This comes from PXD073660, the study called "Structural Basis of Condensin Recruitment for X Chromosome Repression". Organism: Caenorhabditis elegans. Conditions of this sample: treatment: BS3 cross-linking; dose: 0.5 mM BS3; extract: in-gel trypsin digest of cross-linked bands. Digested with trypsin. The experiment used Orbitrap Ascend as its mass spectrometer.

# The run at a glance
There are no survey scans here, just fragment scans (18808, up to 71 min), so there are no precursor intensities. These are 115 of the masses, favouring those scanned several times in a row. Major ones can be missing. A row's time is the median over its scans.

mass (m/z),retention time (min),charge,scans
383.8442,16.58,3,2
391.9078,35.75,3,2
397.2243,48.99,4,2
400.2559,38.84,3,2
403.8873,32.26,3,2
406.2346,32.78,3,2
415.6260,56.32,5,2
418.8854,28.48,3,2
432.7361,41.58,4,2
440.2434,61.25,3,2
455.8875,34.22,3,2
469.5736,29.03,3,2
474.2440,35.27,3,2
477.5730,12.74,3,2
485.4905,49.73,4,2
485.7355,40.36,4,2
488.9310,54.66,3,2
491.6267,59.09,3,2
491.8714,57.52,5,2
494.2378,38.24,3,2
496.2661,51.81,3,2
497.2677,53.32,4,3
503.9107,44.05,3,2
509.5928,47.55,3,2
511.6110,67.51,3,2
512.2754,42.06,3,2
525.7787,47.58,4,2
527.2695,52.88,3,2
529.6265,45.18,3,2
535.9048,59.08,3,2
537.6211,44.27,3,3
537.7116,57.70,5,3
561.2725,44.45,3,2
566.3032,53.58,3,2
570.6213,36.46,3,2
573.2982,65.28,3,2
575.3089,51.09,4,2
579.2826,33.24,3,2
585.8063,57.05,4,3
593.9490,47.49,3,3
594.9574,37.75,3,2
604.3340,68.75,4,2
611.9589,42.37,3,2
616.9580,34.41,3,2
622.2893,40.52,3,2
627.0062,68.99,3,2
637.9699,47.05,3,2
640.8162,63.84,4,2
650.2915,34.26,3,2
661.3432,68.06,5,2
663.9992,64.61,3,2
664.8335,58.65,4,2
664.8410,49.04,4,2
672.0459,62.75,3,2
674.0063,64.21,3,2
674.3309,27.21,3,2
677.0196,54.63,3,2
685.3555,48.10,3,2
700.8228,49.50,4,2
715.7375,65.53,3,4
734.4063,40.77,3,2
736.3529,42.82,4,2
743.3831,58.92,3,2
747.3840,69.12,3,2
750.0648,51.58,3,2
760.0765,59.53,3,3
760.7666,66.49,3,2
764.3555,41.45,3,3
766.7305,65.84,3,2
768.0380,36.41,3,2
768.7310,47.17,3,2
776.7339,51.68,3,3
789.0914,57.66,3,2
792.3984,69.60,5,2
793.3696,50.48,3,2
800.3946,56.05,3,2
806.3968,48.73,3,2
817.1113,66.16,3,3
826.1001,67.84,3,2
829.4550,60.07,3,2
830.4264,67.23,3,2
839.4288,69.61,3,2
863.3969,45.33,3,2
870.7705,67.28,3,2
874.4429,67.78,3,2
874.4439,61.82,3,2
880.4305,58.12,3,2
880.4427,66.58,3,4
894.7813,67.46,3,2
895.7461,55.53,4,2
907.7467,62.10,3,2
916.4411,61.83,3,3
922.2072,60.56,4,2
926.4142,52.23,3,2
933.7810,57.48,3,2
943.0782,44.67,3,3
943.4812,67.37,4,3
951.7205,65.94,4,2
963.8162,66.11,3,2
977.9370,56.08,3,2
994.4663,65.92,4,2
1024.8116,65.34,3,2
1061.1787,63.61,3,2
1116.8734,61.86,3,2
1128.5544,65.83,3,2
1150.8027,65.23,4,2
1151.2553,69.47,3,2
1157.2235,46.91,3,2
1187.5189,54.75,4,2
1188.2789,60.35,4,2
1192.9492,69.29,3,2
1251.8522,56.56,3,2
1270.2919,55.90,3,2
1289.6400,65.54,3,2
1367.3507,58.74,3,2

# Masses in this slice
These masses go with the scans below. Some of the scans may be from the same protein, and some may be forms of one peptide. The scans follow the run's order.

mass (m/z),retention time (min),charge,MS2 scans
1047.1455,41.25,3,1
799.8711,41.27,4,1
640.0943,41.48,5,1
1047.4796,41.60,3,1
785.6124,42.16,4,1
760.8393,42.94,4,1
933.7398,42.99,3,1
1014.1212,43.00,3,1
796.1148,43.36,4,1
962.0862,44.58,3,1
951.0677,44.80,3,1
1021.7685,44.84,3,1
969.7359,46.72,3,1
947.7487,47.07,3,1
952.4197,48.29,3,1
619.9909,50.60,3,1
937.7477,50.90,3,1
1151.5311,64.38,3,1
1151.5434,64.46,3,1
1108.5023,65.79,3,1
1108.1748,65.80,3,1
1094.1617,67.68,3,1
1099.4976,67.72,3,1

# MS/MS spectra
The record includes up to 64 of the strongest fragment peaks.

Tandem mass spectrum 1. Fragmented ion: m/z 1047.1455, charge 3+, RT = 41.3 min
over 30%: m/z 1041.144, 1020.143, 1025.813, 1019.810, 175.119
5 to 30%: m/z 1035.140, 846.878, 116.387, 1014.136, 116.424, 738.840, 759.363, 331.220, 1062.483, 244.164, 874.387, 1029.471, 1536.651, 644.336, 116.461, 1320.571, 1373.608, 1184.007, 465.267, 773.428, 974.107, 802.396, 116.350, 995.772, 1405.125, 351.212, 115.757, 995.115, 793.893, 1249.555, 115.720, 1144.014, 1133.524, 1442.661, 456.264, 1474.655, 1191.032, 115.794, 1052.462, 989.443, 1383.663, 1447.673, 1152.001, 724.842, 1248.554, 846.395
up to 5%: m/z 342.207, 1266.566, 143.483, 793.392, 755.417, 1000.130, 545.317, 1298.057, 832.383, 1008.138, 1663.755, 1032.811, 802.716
Annotation: y1+ (175.119) | y2+ (331.220) | y4+ (545.317) | y6+ (773.428) | y12+ (1447.673) | y14+ (1663.755) | y14++ (832.383) | y19++ (1133.524) | y20++ (1191.032) | y21++ (1248.554) | y26+++ (995.115) | b6+ (644.336) | b7+ (759.363) | b8+ (874.387) | b13++ (738.840) | b15++ (846.878) | b21++ (1184.007) | b23++ (1298.057) | y6-H2O+ (755.417) | b26-NH3++ (1474.655) | a8+ (846.395) | p-CH4SO+++ (1025.813) | p-H2O+++ (1041.144)
Peptide call: RALTSDDDRPYADTDSM(+15.99)PEVDLDVDRR
Confidence in the match: strong

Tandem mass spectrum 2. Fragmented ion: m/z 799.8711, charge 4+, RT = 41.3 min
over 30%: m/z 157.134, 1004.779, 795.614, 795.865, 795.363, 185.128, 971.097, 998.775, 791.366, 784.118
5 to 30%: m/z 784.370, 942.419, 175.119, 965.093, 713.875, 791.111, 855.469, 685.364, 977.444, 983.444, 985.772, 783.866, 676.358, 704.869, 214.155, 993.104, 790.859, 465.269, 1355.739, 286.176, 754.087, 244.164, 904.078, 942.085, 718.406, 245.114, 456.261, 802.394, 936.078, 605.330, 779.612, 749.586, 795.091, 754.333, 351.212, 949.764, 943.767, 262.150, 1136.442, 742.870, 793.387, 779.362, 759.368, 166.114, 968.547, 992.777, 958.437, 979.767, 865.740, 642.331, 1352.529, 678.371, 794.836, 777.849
Annotation: y1+ (175.119) | y2++ (166.114) | y3++ (244.164) | y5++ (351.212) | y7++ (465.269) | y11++ (685.364) | y13++ (802.394) | y23+++ (942.085) | y24+++ (971.097) | y25+++ (1004.779) | b2+ (185.128) | b3+ (286.176) | y7-H2O++ (456.261) | y11-H2O++ (676.358) | y13-H2O++ (793.387) | a2+ (157.134) | p-CH4SO++++ (783.866) | p-H2O++++ (795.363) | p-NH3++++ (795.614) | p-CH4SO++++ iso1 (784.118) | p-CH4SO++++ iso2 (784.370) | p-NH3++++ iso1 (795.865) | y23+++ iso1 (942.419)
Peptide call: ALTSDDDRPYAD(+57.02)TDSM(+15.99)PEVDLDVDRRR
Confidence in the match: very weak
Also possible: ALTSDDDRPYADTD(+57.02)SM(+15.99)PEVDLDVDRRR [very weak]; ALTSD(+57.02)DDRPYADTDSM(+15.99)PEVDLDVDRRR [very weak]; ALTSDD(+57.02)DRPYADTDSM(+15.99)PEVDLDVDRRR [very weak]

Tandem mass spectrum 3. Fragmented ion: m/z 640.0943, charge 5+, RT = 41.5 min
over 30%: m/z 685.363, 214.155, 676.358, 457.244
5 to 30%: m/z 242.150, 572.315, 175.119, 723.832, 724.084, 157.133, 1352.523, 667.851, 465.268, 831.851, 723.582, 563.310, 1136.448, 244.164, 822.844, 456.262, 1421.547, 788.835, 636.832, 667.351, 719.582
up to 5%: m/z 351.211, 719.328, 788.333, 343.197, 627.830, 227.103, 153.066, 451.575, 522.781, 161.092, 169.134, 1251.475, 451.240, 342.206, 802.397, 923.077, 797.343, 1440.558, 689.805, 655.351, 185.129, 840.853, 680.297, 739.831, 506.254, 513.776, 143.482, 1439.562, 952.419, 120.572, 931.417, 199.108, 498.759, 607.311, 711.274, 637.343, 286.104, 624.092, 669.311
Annotation: y1+ (175.119) | y3++ (244.164) | y5++ (351.211) | y7++ (465.268) | y8++ (522.781) | y9++ (572.315) | y10++ (636.832) | y11++ (685.363) | y11+++ (457.244) | y12+++ (506.254) | y13++ (802.397) | y17+++ (669.311) | y23+++ (923.077) | b2+ (242.150) | b3+ (343.197) | b8+ (931.417) | b14++ (797.343) | b15++ (840.853) | y5-H2O++ (342.206) | y7-H2O++ (456.262) | y8-H2O++ (513.776) | y9-H2O++ (563.310) | y10-H2O++ (627.830) | y11-H2O++ (676.358) | b12-H2O++ (680.297) | b14-H2O++ (788.333) | b15-H2O++ (831.851) | a2+ (214.155) | int. PE-CO (199.108) | int. PE (227.103) | b14-H2O++ iso1 (788.835)
Peptide call: (+57.02)-ALTSDDDRPYADTDSM(+15.99)PEVDLDVDRRR
Confidence in the match: moderate

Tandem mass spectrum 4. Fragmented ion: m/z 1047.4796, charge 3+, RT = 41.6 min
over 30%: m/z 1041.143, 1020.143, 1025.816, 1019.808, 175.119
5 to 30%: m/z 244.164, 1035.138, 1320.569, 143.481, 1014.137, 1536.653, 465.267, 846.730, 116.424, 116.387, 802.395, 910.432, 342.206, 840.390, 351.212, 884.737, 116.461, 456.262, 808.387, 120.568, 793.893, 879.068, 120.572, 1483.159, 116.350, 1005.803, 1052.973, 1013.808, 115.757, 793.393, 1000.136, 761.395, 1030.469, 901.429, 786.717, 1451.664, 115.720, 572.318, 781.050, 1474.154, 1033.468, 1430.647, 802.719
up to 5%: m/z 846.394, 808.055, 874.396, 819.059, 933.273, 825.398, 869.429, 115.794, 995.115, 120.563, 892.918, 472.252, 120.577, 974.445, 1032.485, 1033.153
Annotation: y1+ (175.119) | y3++ (244.164) | y5++ (351.212) | y7++ (465.267) | y9++ (572.318) | y13++ (802.395) | y15++ (910.432) | b8+ (874.396) | b12+ (1320.569) | b14+ (1536.653) | b26++ (1483.159) | y5-H2O++ (342.206) | y7-H2O++ (456.262) | y13-H2O++ (793.393) | y15-H2O++ (901.429) | b26-H2O++ (1474.154) | a8+ (846.394) | p-CH4SO+++ (1025.816) | p-H2O+++ (1041.143) | y13-H2O++ iso1 (793.893)
Peptide call: ALTSDDDRPYADTDSM(+15.99)PEVDLDVDRRR picked at isotope +1
Confidence in the match: strong

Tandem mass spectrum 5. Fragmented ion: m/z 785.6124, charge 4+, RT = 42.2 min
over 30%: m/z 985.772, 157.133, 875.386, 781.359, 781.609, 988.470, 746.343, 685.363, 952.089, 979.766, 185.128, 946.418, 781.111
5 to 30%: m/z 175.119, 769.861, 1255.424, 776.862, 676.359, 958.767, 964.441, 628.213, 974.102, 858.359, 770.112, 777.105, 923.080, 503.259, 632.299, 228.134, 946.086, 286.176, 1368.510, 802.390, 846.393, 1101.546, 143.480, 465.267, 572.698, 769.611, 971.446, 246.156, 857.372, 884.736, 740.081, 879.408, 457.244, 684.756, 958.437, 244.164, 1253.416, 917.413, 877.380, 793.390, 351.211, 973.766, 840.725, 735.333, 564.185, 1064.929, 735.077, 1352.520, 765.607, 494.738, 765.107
Annotation: y1+ (175.119) | y3++ (244.164) | y5++ (351.211) | y7++ (465.267) | y11++ (685.363) | y11+++ (457.244) | y13++ (802.390) | y21+++ (846.393) | y22+++ (884.736) | y23+++ (923.080) | y24+++ (952.089) | y25+++ (985.772) | b2+ (185.128) | b3+ (286.176) | b9+ (971.446) | y11-H2O++ (676.359) | y13-H2O++ (793.390) | a2+ (157.133) | p-CH4SO++++ (769.611) | p-H2O++++ (781.111) | p-NH3++++ (781.359) | p-CH4SO++++ iso1 (769.861) | p-CH4SO++++ iso2 (770.112) | p-NH3++++ iso1 (781.609)
Peptide call: ALTSDDDRPYADTDSM(+15.99)PEVDLDVDRRR
Confidence in the match: strong

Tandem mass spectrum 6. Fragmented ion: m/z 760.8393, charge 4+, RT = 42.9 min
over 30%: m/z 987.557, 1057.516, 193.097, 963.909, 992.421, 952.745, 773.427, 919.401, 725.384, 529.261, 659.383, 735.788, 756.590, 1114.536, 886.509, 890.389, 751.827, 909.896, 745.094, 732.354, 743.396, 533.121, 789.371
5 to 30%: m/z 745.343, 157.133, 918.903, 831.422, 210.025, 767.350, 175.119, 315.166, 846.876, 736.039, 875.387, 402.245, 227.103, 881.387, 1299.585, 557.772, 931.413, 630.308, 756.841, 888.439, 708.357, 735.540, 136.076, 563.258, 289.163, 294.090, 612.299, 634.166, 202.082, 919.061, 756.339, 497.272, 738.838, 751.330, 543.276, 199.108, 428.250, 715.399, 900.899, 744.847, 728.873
Annotation: y1+ (175.119) | y6+ (732.354) | y7+ (831.422) | y9+ (1057.516) | y9++ (529.261) | y24+++ (919.401) | b8+ (931.413) | b13++ (767.350) | b15++ (875.387) | b16++ (918.903) | b17++ (992.421) | b16-H2O++ (909.896) | p-CH4SO++++ (744.847) | p-H2O++++ (756.339) | p-NH3++++ (756.590) | Imm-Y (136.076) | p-CH4SO++++ iso1 (745.094) | p-CH4SO++++ iso2 (745.343) | p-NH3++++ iso1 (756.841)
Peptide call: (+57.02)-RALTSDDDRPYADTDSM(+15.99)PEVDLDVDR
Confidence in the match: very weak
Also possible: RALTSDDD(+57.02)RPYADTDSM(+15.99)PEVDLDVDR [very weak]; RALTSD(+57.02)DDRPYADTDSM(+15.99)PEVDLDVDR [very weak]; RALTSDD(+57.02)DRPYADTDSM(+15.99)PEVDLDVDR [very weak]

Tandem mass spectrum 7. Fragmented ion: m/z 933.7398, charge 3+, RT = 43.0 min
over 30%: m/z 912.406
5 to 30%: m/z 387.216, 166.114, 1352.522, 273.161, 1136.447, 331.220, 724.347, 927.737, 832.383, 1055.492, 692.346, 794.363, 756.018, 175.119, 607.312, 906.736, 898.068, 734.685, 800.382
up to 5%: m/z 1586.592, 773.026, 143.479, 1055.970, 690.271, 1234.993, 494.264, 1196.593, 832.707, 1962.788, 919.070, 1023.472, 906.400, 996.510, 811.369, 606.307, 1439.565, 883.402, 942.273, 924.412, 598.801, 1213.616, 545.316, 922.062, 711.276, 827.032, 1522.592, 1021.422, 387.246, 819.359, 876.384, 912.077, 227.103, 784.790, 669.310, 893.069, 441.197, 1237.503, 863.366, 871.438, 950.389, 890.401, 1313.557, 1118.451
Against scan 1, the neutral mass is about 340.22 Da lighter. The peaks in common include scan 1's y1+, y2+, y4+ and y14++.
Annotation: y1+ (175.119) | y2+ (331.220) | y2++ (166.114) | y4+ (545.316) | y4++ (273.161) | y6++ (387.216) | y8++ (494.264) | y10+ (1213.616) | y10++ (607.312) | y12++ (724.347) | y14++ (832.383) | y21+++ (832.707) | b6+ (690.271) | b8+ (950.389) | b9+ (1021.422) | b10+ (1136.447) | b11+ (1237.503) | b12+ (1352.522) | b13+ (1439.565) | b14+ (1586.592) | b22++ (1234.993) | y10-NH3+ (1196.593) | y10-NH3++ (598.801) | y12-CH4SO++ (692.346) | y14-CH4SO++ (800.382) | b13-H2O++ (711.276) | b14-CH4SO+ (1522.592) | b14-H2O++ (784.790) | b18-CH4SO+ (1962.788) | p-CH4SO+++ (912.406) | p-H2O+++ (927.737) | int. PE (227.103) | int. PEVD (441.197) | int. PEVDLD (669.310)
Peptide call: TSDDDRPYADTDSM(+15.99)PEVDLDVDRR
Confidence in the match: very strong

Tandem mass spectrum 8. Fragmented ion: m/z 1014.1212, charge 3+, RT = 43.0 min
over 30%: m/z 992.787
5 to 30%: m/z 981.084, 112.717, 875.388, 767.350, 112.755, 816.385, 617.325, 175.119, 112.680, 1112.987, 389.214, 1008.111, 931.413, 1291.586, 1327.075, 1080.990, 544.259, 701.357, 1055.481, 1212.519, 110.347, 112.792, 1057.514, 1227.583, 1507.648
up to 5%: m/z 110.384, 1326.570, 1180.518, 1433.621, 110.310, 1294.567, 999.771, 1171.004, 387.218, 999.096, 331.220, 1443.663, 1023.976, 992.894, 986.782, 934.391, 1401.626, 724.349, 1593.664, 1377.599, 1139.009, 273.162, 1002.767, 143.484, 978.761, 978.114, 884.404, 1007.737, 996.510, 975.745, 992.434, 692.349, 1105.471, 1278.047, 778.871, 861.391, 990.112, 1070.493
Annotation: y1+ (175.119) | y3+ (389.214) | y5+ (617.325) | y9+ (1057.514) | y11+ (1291.586) | y13+ (1507.648) | y18++ (1055.481) | y19++ (1112.987) | b6+ (701.357) | b7+ (816.385) | b8+ (931.413) | b9++ (544.259) | b13++ (767.350) | b15++ (875.388) | b19++ (1105.471) | b21++ (1212.519) | b23++ (1326.570) | b25++ (1433.621) | y11-CH4SO+ (1227.583) | y13-CH4SO+ (1443.663) | y19-CH4SO++ (1080.990) | b9-NH3+ (1070.493) | b12-NH3+ (1401.626) | p-CH4SO+++ (992.787) | p-H2O+++ (1008.111) | b23++ iso1 (1327.075)
Peptide call: (+57.02)-RALTSDDDRPYADTDSM(+15.99)PEVDLDVDR
Confidence in the match: very weak
Also possible: RALTSD(+57.02)DDRPYADTDSM(+15.99)PEVDLDVDR [very weak]

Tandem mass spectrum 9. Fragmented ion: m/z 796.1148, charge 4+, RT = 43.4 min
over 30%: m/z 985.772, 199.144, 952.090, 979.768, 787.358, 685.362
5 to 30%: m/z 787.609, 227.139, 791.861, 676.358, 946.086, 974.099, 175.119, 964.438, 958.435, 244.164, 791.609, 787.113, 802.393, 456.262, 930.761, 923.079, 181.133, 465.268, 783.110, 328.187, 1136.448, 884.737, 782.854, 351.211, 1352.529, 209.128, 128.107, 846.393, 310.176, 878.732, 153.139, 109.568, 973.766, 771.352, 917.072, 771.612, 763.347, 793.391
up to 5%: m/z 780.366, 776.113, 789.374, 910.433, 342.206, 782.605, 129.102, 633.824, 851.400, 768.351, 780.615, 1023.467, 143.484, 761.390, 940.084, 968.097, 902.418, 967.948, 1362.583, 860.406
Compared with scan 5, this peptide measures about 42.01 Da heavier. The peaks in common include that scan's y7++, y11++, y13++, y21+++, y22+++, y23+++, y24+++ and y25+++. Shifted by that mass: scan 5's b2+ to 227.139, b3+ to 328.187.
Annotation: y1+ (175.119) | y3++ (244.164) | y5++ (351.211) | y7++ (465.268) | y11++ (685.362) | y13++ (802.393) | y15++ (910.433) | y16++ (967.948) | y21+++ (846.393) | y22+++ (884.737) | y23+++ (923.079) | y24+++ (952.090) | y25+++ (985.772) | y26+++ (1023.467) | b2+ (227.139) | b3+ (328.187) | b12+ (1362.583) | y5-H2O++ (342.206) | y7-H2O++ (456.262) | y11-H2O++ (676.358) | y13-H2O++ (793.391) | y14-NH3++ (851.400) | b2-H2O+ (209.128) | b3-H2O+ (310.176) | a2+ (199.144) | p-H2O++++ (791.609) | p-NH3++++ (791.861)
Peptide call: (+42.01)-ALTSDDDRPYADTDSM(+15.99)PEVDLDVDRRR
Confidence in the match: strong

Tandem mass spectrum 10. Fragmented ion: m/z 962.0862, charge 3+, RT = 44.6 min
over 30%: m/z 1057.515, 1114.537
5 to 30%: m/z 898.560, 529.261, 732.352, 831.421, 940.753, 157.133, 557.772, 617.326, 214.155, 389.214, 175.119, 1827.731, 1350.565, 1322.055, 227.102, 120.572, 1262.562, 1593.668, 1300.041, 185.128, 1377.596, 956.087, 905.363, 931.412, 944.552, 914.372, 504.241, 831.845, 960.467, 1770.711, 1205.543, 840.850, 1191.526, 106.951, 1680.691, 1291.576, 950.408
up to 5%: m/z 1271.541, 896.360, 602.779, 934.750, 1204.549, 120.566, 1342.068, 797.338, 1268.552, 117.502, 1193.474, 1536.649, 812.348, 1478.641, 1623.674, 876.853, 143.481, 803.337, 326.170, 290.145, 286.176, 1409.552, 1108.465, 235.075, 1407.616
Annotation: y1+ (175.119) | y2+ (290.145) | y3+ (389.214) | y4+ (504.241) | y5+ (617.326) | y6+ (732.352) | y7+ (831.421) | y8+ (960.467) | y9+ (1057.515) | y9++ (529.261) | y10+ (1204.549) | y10++ (602.779) | y11+ (1291.576) | y22++ (1300.041) | y23++ (1350.565) | b2+ (185.128) | b3+ (286.176) | b8+ (931.412) | b10+ (1191.526) | b11+ (1262.562) | b12+ (1377.596) | b13+ (1478.641) | b14+ (1593.668) | b14++ (797.338) | b15+ (1680.691) | b15++ (840.850) | b16+ (1827.731) | b16++ (914.372) | y14-NH3++ (803.337) | b15-H2O++ (831.845) | b16-H2O++ (905.363) | a2+ (157.133) | p-CH4SO+++ (940.753) | p-H2O+++ (956.087) | int. PE (227.102) | int. SM(+15.99) (235.075) | int. PEV (326.170) | y10+ iso1 (1205.543)
Peptide call: ALTSDDD(+57.02)RPYADTDSM(+15.99)PEVDLDVDR
Confidence in the match: very weak
Also possible: ALTSD(+57.02)DDRPYADTDSM(+15.99)PEVDLDVDR [very weak]; ALTSDD(+57.02)DRPYADTDSM(+15.99)PEVDLDVDR [very weak]

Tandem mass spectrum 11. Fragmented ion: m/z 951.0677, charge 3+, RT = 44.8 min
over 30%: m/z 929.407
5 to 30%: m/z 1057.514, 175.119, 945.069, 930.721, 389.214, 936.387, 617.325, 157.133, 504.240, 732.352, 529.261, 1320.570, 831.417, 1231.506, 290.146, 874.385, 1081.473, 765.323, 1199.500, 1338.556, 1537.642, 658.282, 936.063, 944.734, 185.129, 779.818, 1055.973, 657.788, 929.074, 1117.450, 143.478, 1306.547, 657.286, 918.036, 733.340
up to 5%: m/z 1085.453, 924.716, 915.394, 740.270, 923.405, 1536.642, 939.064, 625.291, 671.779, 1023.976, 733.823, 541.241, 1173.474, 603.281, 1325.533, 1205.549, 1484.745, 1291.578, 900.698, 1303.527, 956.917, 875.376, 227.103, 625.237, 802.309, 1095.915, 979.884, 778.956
Compared with scan 5, the neutral mass is about 288.24 Da lighter. The peaks in common include scan 5's b2+ and y1+. Shifted by that mass, divided by the ion's charge: scan 5's y11++ to 541.241 (y9++ here).
Annotation: y1+ (175.119) | y2+ (290.146) | y3+ (389.214) | y4+ (504.240) | y5+ (617.325) | y6+ (732.352) | y7+ (831.417) | y9+ (1081.473) | y9++ (541.241) | b2+ (185.129) | b8+ (874.385) | b11+ (1205.549) | b11++ (603.281) | b12+ (1320.570) | b14+ (1536.642) | y20-H2O++ (1173.474) | a2+ (157.133) | p-H2O+++ (945.069) | b14+ iso1 (1537.642)
Peptide call: ALTSDDDRPYADTDSM(+15.99)PEVDLDVDR and an aluminium ion in place of three protons (+23.958 Da), position not fixed by the fragments
Confidence in the match: strong

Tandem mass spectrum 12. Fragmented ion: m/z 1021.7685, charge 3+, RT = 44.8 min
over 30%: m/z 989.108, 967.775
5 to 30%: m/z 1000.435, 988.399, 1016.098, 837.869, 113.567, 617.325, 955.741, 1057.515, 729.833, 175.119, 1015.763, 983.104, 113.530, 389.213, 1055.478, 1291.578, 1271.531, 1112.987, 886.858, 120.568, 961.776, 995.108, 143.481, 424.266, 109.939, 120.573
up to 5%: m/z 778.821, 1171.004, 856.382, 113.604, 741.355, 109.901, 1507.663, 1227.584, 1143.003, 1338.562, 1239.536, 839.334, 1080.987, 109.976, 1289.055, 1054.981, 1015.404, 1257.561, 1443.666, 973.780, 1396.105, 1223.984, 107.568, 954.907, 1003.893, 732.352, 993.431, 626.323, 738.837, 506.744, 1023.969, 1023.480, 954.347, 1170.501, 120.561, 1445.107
Relative to scan 11, the neutral mass is about 212.10 Da heavier. Recurring here: that scan's y1+, y3+, y5+ and y6+.
Annotation: y1+ (175.119) | y3+ (389.213) | y5+ (617.325) | y6+ (732.352) | y9+ (1057.515) | y11+ (1291.578) | y13+ (1507.663) | y18++ (1055.478) | y19++ (1112.987) | y20++ (1170.501) | y22++ (1271.531) | b7+ (839.334) | b8+ (954.347) | b13++ (778.821) | b15++ (886.858) | b17++ (1003.893) | b21++ (1223.984) | y11-CH4SO+ (1227.584) | y13-CH4SO+ (1443.666) | y18-CH4SO++ (1023.480) | y19-CH4SO++ (1080.987) | y22-CH4SO++ (1239.536) | b4-H3PO4+ (424.266) | b6-H3PO4+ (626.323) | b7-H3PO4+ (741.355) | b8-H3PO4+ (856.382) | b9-H3PO4++ (506.744) | b13-H3PO4++ (729.833) | b15-H3PO4++ (837.869) | b17-H3PO4++ (954.907) | b23-H3PO4++ (1289.055) | b25-H3PO4++ (1396.105) | p-H3PO4+++ (989.108) | p-CH4SO+++ (1000.435) | p-H2O+++ (1015.763) | p-NH3+++ (1016.098) | y20++ iso1 (1171.004)
Peptide call: RALT(+79.97)SDDDRPYADTDSM(+15.99)PEVDLDVDR
Confidence in the match: moderate
Also possible: RALTS(+79.97)DDDRPYADTDSM(+15.99)PEVDLDVDR [very weak]

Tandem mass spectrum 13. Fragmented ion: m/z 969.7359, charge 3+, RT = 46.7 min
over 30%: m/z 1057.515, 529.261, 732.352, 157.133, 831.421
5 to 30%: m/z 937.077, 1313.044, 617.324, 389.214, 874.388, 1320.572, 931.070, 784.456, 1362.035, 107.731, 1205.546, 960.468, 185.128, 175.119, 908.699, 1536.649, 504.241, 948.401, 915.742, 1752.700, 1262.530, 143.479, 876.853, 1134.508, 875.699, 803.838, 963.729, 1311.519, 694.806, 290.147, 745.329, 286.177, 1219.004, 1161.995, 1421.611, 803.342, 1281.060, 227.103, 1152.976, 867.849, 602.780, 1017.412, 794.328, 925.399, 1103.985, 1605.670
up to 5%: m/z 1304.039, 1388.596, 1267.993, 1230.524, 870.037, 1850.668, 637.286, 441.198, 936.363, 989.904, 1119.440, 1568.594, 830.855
Against scan 11, this peptide measures about 56.00 Da heavier. The peaks in common include scan 11's b14+, y1+, y2+, y3+, y4+, y5+, y6+ and y7+.
Annotation: y1+ (175.119) | y2+ (290.147) | y3+ (389.214) | y4+ (504.241) | y5+ (617.324) | y6+ (732.352) | y7+ (831.421) | y8+ (960.468) | y9+ (1057.515) | y9++ (529.261) | y10++ (602.780) | y17++ (1017.412) | y19++ (1152.976) | y21++ (1267.993) | y22++ (1311.519) | y23++ (1362.035) | b2+ (185.128) | b3+ (286.177) | b8+ (874.388) | b10+ (1134.508) | b11+ (1205.546) | b12+ (1320.572) | b13+ (1421.611) | b14+ (1536.649) | b16+ (1850.668) | y11-H3PO4++ (637.286) | y12-H3PO4+ (1388.596) | y12-H3PO4++ (694.806) | y13-H3PO4++ (745.329) | y19-H3PO4++ (1103.985) | y21-H3PO4++ (1219.004) | y22-H3PO4++ (1262.530) | y23-H3PO4++ (1313.044) | b15-H3PO4+ (1605.670) | b15-H3PO4++ (803.342) | b16-H3PO4+ (1752.700) | b16-H3PO4++ (876.853) | b18-H3PO4++ (989.904) | a2+ (157.133) | p-H3PO4+++ (937.077) | p-CH4SO+++ (948.401) | p-H2O+++ (963.729) | int. PE (227.103) | int. PEVD (441.198) | b15-H3PO4++ iso1 (803.838)
Peptide call: ALTSDDDRPYADTDS(+79.97)M(+15.99)PEVDLDVDR
Confidence in the match: very strong

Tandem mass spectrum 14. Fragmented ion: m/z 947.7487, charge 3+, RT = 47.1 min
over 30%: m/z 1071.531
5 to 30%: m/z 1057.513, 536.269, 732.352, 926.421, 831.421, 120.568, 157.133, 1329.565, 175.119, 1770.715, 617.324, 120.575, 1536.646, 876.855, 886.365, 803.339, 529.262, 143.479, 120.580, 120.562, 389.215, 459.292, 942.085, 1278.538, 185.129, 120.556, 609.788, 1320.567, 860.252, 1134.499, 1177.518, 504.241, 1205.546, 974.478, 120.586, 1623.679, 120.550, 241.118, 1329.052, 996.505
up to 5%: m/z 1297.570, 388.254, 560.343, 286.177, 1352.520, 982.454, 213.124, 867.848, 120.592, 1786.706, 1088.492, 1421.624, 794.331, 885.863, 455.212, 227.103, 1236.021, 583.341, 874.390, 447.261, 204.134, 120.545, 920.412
Relative to scan 11, this peptide measures about 9.96 Da lighter. Recurring here: scan 11's b12+, b14+, y1+, y3+, y4+, y5+, y6+ and y7+. Shifted by that mass, divided by the ion's charge: scan 11's y9+ to 1071.531, y9++ to 536.269.
Annotation: y1+ (175.119) | y3+ (389.215) | y4+ (504.241) | y5+ (617.324) | y6+ (732.352) | y7+ (831.421) | y8+ (974.478) | y9+ (1071.531) | y9++ (536.269) | y10++ (609.788) | y20++ (1177.518) | y22++ (1278.538) | y23++ (1329.052) | b2+ (185.129) | b3+ (286.177) | b8+ (874.390) | b10+ (1134.499) | b11+ (1205.546) | b12+ (1320.567) | b13+ (1421.624) | b14+ (1536.646) | b15+ (1623.679) | b16+ (1770.715) | b16++ (885.863) | b15-H2O++ (803.339) | b16-H2O++ (876.855) | a2+ (157.133) | p-CH4SO+++ (926.421) | int. PE(+14.02)-CO (213.124) | int. PE(+14.02) (241.118) | int. PE(+14.02)VD (455.212)
Peptide call: ALTSDDDRPYADTDSM(+15.99)PE(+14.02)VDLDVDR
Confidence in the match: strong

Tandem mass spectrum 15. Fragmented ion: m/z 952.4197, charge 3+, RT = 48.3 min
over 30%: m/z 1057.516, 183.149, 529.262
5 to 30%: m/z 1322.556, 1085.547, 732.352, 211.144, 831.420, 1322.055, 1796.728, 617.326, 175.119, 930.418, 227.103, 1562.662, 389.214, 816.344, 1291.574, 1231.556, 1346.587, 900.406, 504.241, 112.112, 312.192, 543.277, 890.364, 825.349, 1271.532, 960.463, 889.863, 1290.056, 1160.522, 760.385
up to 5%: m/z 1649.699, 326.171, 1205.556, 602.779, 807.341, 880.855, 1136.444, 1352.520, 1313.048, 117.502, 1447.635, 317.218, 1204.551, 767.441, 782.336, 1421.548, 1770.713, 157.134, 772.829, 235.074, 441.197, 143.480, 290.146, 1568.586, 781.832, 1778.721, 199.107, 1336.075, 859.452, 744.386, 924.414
Relative to scan 11, this peptide measures about 4.06 Da heavier. Shared peaks include scan 11's y1+, y2+, y3+, y4+, y5+, y6+ and y7+.
Annotation: y1+ (175.119) | y2+ (290.146) | y3+ (389.214) | y4+ (504.241) | y5+ (617.326) | y6+ (732.352) | y7+ (831.420) | y8+ (960.463) | y9+ (1057.516) | y9++ (529.262) | y10+ (1204.551) | y10++ (602.779) | y11+ (1291.574) | y22++ (1271.532) | y23++ (1322.055) | y23-CH4SO++ (1290.056) | y23-H2O++ (1313.048) | int. PE-CO (199.107) | int. PE (227.103) | int. SM(+15.99) (235.074) | int. PEV (326.171) | int. PEVD (441.197) | y10+ iso1 (1205.556) | y23++ iso1 (1322.556)
Peptide call: (+28.03)-ALTSDDDRPYADTDSM(+15.99)PEVDLDVDR
Confidence in the match: strong

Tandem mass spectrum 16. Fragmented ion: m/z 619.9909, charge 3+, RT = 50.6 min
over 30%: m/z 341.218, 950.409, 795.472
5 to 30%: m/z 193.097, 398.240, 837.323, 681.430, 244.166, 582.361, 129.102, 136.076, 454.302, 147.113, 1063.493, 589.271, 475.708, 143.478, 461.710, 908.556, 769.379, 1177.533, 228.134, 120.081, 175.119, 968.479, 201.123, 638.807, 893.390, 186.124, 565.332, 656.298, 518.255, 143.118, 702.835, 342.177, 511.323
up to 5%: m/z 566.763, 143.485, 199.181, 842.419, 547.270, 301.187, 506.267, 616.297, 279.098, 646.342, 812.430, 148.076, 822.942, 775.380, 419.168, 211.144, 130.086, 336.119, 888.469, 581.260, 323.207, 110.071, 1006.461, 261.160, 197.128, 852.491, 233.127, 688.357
Annotation: y1+ (147.113) | y2+ (244.166) | y3+ (341.218) | y4+ (454.302) | y5+ (582.361) | y6+ (681.430) | y7+ (795.472) | y7++ (398.240) | y8+ (908.556) | y9++ (511.323) | b2+ (279.098) | b6+ (837.323) | b6++ (419.168) | b7+ (950.409) | b7++ (475.708) | b8+ (1063.493) | b9+ (1177.533) | b9++ (589.271) | b10++ (638.807) | b11++ (702.835) | y1-H2O+ (129.102) | y1-NH3+ (130.086) | y3-H2O+ (323.207) | y5-NH3+ (565.332) | int. IP (211.144) | int. LN (228.134) | int. NVQ (342.177) | Imm-Y (136.076)
Peptide call: YDEK(+57.02)EDLLNVQIPPK
Confidence in the match: very weak
Also possible: YDEKED(+57.02)LLNVQIPPK [very weak]; YDEKE(+57.02)DLLNVQIPPK [very weak]; YDE(+57.02)KEDLLNVQIPPK [very weak]

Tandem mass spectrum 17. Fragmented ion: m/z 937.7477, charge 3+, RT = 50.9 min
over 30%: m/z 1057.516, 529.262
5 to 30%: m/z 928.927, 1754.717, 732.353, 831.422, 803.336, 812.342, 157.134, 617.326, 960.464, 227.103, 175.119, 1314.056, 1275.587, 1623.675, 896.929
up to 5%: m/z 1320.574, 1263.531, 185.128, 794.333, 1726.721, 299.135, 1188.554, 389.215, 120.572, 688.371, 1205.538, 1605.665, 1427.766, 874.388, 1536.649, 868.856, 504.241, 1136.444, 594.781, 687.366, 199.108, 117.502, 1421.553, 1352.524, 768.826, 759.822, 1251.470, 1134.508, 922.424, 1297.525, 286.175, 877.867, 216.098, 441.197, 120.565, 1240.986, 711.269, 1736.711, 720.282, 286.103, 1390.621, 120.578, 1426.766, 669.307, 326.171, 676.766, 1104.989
Against scan 14, this peptide measures about 30.00 Da lighter. Recurring here: scan 14's b14+, b15+, y1+, y3+, y4+, y5+, y6+ and y7+. Moved by the same mass, divided by the ion's charge: that scan's y10++ to 594.781, y22++ to 1263.531, y23++ to 1314.056.
Annotation: y1+ (175.119) | y3+ (389.215) | y4+ (504.241) | y5+ (617.326) | y6+ (732.353) | y7+ (831.422) | y8+ (960.464) | y9+ (1057.516) | y9++ (529.262) | y10+ (1188.554) | y10++ (594.781) | y11+ (1275.587) | y12+ (1390.621) | y19++ (1104.989) | y22++ (1263.531) | y23++ (1314.056) | b2+ (185.128) | b3+ (286.175) | b8+ (874.388) | b10+ (1134.508) | b11+ (1205.538) | b12+ (1320.574) | b14+ (1536.649) | b14++ (768.826) | b15+ (1623.675) | b15++ (812.342) | b16+ (1754.717) | b16++ (877.867) | b14-H2O++ (759.822) | b15-H2O+ (1605.665) | b15-H2O++ (803.336) | b16-H2O+ (1736.711) | b16-H2O++ (868.856) | a2+ (157.134) | a16+ (1726.721) | int. PE-CO (199.108) | int. PE (227.103) | int. PEV (326.171) | int. PEVD (441.197) | int. PEVDLD (669.307)
Peptide call: ALTSDDDRPYADTDSMPEVDLDVDR
Confidence in the match: very strong

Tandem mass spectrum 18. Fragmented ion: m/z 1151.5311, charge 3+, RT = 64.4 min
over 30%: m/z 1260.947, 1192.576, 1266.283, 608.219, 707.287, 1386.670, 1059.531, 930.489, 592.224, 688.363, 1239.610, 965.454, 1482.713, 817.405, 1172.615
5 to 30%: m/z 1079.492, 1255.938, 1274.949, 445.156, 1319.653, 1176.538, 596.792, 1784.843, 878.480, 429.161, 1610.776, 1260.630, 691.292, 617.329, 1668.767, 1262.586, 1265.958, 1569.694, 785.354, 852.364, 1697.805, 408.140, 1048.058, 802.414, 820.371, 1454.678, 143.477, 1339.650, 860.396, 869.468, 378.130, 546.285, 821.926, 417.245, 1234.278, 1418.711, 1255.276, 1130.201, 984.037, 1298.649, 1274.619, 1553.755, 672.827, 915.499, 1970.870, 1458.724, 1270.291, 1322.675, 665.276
Annotation: y4+ (417.245) | y5+ (546.285) | y6+ (617.329) | y7+ (688.363) | y8+ (817.405) | y9+ (930.489) | y10+ (1059.531) | y11+ (1172.615) | y12+ (1319.653) | y13+ (1482.713) | y14+ (1553.755) | y15+ (1610.776) | y16+ (1697.805) | y17+ (1784.843) | b6+ (852.364) | b7+ (965.454) | b8+ (1079.492) | b9+ (1192.576) | b9++ (596.792) | b10+ (1339.650) | b11+ (1454.678) | b12+ (1569.694) | b12++ (785.354) | b13+ (1668.767) | y13-CH4SO+ (1418.711) | b5-NH3+ (707.287) | p-CH4SO+++ (1130.201) | int. FDD (378.130)
Peptide call: RQYM(+15.99)EQLNIFDDVSSGAYM(+15.99)LELEAAENGVK
Confidence in the match: strong

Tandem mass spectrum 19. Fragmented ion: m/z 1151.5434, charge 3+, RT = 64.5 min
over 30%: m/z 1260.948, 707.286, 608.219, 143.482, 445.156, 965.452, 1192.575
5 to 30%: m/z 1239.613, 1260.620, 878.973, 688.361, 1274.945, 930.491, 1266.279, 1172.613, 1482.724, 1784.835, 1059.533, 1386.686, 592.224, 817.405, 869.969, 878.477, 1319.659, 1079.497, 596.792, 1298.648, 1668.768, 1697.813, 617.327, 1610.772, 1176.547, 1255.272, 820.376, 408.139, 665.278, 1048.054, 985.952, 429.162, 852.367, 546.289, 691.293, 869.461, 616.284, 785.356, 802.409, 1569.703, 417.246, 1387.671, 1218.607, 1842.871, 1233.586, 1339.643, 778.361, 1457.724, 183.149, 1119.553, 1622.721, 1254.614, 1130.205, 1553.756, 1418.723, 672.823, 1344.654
The same precursor as scan 18 and at about the same time. Recurring here: scan 18's y10+, y11+, y12+, y13+, y14+, y15+, y16+ and y17+.
Annotation: y4+ (417.246) | y5+ (546.289) | y6+ (617.327) | y7+ (688.361) | y8+ (817.405) | y9+ (930.491) | y10+ (1059.533) | y11+ (1172.613) | y12+ (1319.659) | y13+ (1482.724) | y14+ (1553.756) | y15+ (1610.772) | y16+ (1697.813) | y17+ (1784.835) | b6+ (852.367) | b7+ (965.452) | b8+ (1079.497) | b9+ (1192.575) | b9++ (596.792) | b10+ (1339.643) | b12+ (1569.703) | b12++ (785.356) | b13+ (1668.768) | b17++ (985.952) | y13-CH4SO+ (1418.723) | b5-NH3+ (707.286) | p-CH4SO+++ (1130.205)
Peptide call: RQYM(+15.99)EQLNIFDDVSSGAYM(+15.99)LELEAAENGVK
Confidence in the match: very strong

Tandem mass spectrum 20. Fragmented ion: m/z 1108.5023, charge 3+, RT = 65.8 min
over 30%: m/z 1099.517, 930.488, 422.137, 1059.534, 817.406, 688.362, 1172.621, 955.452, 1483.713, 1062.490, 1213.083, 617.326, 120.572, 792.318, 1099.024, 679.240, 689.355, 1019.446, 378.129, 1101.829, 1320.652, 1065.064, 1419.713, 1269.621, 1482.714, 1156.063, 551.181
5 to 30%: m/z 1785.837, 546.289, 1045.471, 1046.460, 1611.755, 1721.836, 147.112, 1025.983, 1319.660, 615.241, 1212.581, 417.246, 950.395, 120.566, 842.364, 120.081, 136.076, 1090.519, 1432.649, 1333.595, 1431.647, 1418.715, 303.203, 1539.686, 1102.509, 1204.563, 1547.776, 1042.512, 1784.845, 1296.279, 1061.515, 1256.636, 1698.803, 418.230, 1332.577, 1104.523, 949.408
Annotation: -
Peptide call: no peptide assigned

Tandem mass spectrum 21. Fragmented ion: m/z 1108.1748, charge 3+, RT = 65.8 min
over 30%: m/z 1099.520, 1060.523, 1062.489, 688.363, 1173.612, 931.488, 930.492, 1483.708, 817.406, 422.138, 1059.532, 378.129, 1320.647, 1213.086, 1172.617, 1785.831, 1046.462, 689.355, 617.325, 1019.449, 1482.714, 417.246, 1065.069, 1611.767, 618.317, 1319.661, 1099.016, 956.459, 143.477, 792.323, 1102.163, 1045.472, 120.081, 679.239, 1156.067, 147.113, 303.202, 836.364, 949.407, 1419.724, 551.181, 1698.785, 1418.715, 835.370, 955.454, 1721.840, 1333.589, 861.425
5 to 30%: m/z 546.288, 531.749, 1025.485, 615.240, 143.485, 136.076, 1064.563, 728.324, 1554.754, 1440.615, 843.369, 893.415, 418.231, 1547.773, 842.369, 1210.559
Annotation: -
Peptide call: no peptide assigned

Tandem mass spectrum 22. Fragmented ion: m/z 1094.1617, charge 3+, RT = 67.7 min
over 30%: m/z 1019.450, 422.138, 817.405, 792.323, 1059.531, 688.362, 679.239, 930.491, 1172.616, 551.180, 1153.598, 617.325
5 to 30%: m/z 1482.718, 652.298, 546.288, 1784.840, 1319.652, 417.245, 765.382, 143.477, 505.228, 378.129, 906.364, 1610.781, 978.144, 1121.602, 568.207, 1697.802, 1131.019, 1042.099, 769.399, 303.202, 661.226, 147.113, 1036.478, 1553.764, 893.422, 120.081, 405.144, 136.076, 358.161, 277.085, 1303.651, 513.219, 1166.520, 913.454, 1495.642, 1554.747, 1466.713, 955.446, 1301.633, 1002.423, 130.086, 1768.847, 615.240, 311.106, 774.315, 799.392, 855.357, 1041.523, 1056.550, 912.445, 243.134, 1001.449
Against scan 18, the neutral mass is about 172.11 Da lighter. Shared peaks include scan 18's y4+, y5+, y6+, y7+, y8+, y9+, y10+ and y11+.
Annotation: y1+ (147.113) | y3+ (303.202) | y4+ (417.245) | y5+ (546.288) | y6+ (617.325) | y7+ (688.362) | y8+ (817.405) | y9+ (930.491) | y10+ (1059.531) | y11+ (1172.616) | y12+ (1303.651) | y13+ (1466.713) | y17+ (1768.847) | b4+ (568.207) | b8+ (1036.478) | y1-NH3+ (130.086) | y8-H2O+ (799.392) | y9-NH3+ (913.454) | y10-H2O+ (1041.523) | b3-NH3+ (422.138) | b4-NH3+ (551.180) | b5-NH3+ (679.239) | b6-NH3+ (792.323) | b7-NH3+ (906.364) | b8-NH3+ (1019.450) | b9-NH3+ (1166.520) | b12-NH3+ (1495.642) | int. LE (243.134) | int. M(+15.99)E (277.085) | int. YM(+15.99) (311.106) | int. FDD (378.129) | int. M(+15.99)EQ (405.144) | Imm-F (120.081) | Imm-Y (136.076)
Peptide call: QYM(+15.99)EQLNIFDDVSSGAYMLELEAAENGVK
Confidence in the match: strong

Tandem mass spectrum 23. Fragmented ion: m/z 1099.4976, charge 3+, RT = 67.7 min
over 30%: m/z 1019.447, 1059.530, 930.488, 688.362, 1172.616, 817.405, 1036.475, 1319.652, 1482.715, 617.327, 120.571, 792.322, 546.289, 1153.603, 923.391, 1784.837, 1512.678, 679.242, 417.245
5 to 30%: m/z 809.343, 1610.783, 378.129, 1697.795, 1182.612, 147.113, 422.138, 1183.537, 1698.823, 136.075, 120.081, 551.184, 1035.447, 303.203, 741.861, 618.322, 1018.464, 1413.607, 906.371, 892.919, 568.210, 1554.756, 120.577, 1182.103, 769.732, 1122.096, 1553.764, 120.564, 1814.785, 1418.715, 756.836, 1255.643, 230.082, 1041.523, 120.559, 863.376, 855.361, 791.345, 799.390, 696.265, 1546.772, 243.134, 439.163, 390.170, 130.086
Relative to scan 22, this peptide measures about 16.01 Da heavier. Shared peaks include that scan's y4+, y5+, y6+, y7+, y8+, y9+, y10+ and y11+. Shifted by that mass: that scan's y12+ to 1319.652, y13+ to 1482.715, y17+ to 1784.837.
Annotation: y1+ (147.113) | y3+ (303.203) | y4+ (417.245) | y5+ (546.289) | y6+ (617.327) | y7+ (688.362) | y8+ (817.405) | y9+ (930.488) | y10+ (1059.530) | y11+ (1172.616) | y12+ (1319.652) | y13+ (1482.715) | y13++ (741.861) | y14+ (1553.764) | y15+ (1610.783) | y16+ (1697.795) | y17+ (1784.837) | y17++ (892.919) | b3+ (439.163) | b4+ (568.210) | b5+ (696.265) | b6+ (809.343) | b7+ (923.391) | b8+ (1036.475) | b9+ (1183.537) | b11+ (1413.607) | b12+ (1512.678) | b16+ (1814.785) | y1-NH3+ (130.086) | y8-H2O+ (799.390) | y10-H2O+ (1041.523) | y13-CH4SO+ (1418.715) | y15-CH4SO+ (1546.772) | b3-NH3+ (422.138) | b4-NH3+ (551.184) | b5-NH3+ (679.242) | b6-H2O+ (791.345) | b6-NH3+ (792.322) | b7-NH3+ (906.371) | b8-H2O+ (1018.464) | b8-NH3+ (1019.447) | int. LE (243.134) | int. FDD (378.129) | int. M(+15.99)LE (390.170) | Imm-F (120.081) | Imm-Y (136.075) | y14+ iso1 (1554.756)
Peptide call: QYM(+15.99)EQLNIFDDVSSGAYM(+15.99)LELEAAENGVK
Confidence in the match: strong

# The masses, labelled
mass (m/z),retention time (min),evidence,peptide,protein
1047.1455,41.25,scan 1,RALTSDDDRPYADTDSM(+15.99)PEVDLDVDRR,dpy-27
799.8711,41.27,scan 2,ALTSDDDRPYAD(+57.02)TDSM(+15.99)PEVDLDVDRRR (only a guess),"dpy-27, if the peptide is right"
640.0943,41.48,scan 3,(+57.02)-ALTSDDDRPYADTDSM(+15.99)PEVDLDVDRRR (uncertain),"dpy-27, if the peptide is right"
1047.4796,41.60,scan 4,ALTSDDDRPYADTDSM(+15.99)PEVDLDVDRRR picked at isotope +1,dpy-27
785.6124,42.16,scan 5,ALTSDDDRPYADTDSM(+15.99)PEVDLDVDRRR,dpy-27
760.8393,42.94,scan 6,(+57.02)-RALTSDDDRPYADTDSM(+15.99)PEVDLDVDR (only a guess),"dpy-27, if the peptide is right"
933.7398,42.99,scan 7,TSDDDRPYADTDSM(+15.99)PEVDLDVDRR,dpy-27
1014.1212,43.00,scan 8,(+57.02)-RALTSDDDRPYADTDSM(+15.99)PEVDLDVDR (only a guess),"dpy-27, if the peptide is right"
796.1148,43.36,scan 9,(+42.01)-ALTSDDDRPYADTDSM(+15.99)PEVDLDVDRRR,dpy-27
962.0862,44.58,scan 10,ALTSDDD(+57.02)RPYADTDSM(+15.99)PEVDLDVDR (only a guess),"dpy-27, if the peptide is right"
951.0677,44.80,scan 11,ALTSDDDRPYADTDSM(+15.99)PEVDLDVDR + an aluminium ion in place of three protons (+23.958 Da) (site open),dpy-27
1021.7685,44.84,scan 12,RALT(+79.97)SDDDRPYADTDSM(+15.99)PEVDLDVDR (site uncertain),dpy-27
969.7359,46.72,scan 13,ALTSDDDRPYADTDS(+79.97)M(+15.99)PEVDLDVDR,dpy-27
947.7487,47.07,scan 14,ALTSDDDRPYADTDSM(+15.99)PE(+14.02)VDLDVDR,dpy-27
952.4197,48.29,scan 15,(+28.03)-ALTSDDDRPYADTDSM(+15.99)PEVDLDVDR,dpy-27
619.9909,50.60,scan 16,YDEK(+57.02)EDLLNVQIPPK (only a guess),"dpy-27, if the peptide is right"
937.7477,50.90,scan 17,ALTSDDDRPYADTDSMPEVDLDVDR,dpy-27
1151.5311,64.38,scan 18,RQYM(+15.99)EQLNIFDDVSSGAYM(+15.99)LELEAAENGVK,dpy-27
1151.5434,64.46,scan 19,RQYM(+15.99)EQLNIFDDVSSGAYM(+15.99)LELEAAENGVK,dpy-27
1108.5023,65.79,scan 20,unknown,-
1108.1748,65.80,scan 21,unknown,-
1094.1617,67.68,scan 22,QYM(+15.99)EQLNIFDDVSSGAYMLELEAAENGVK,dpy-27
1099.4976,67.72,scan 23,QYM(+15.99)EQLNIFDDVSSGAYM(+15.99)LELEAAENGVK,dpy-27

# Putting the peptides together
- Scans 1, 4, 5, 7, 9, 11, 12, 13, 14, 15, 17, 18, 19, 22 and 23: 7 peptides of Chromosome condensation protein dpy-27 (dpy-27, P48996). These scans cover residues 7-63 of its 1469 residues. Scans 2, 3, 6, 8, 10 and 16 may belong here too.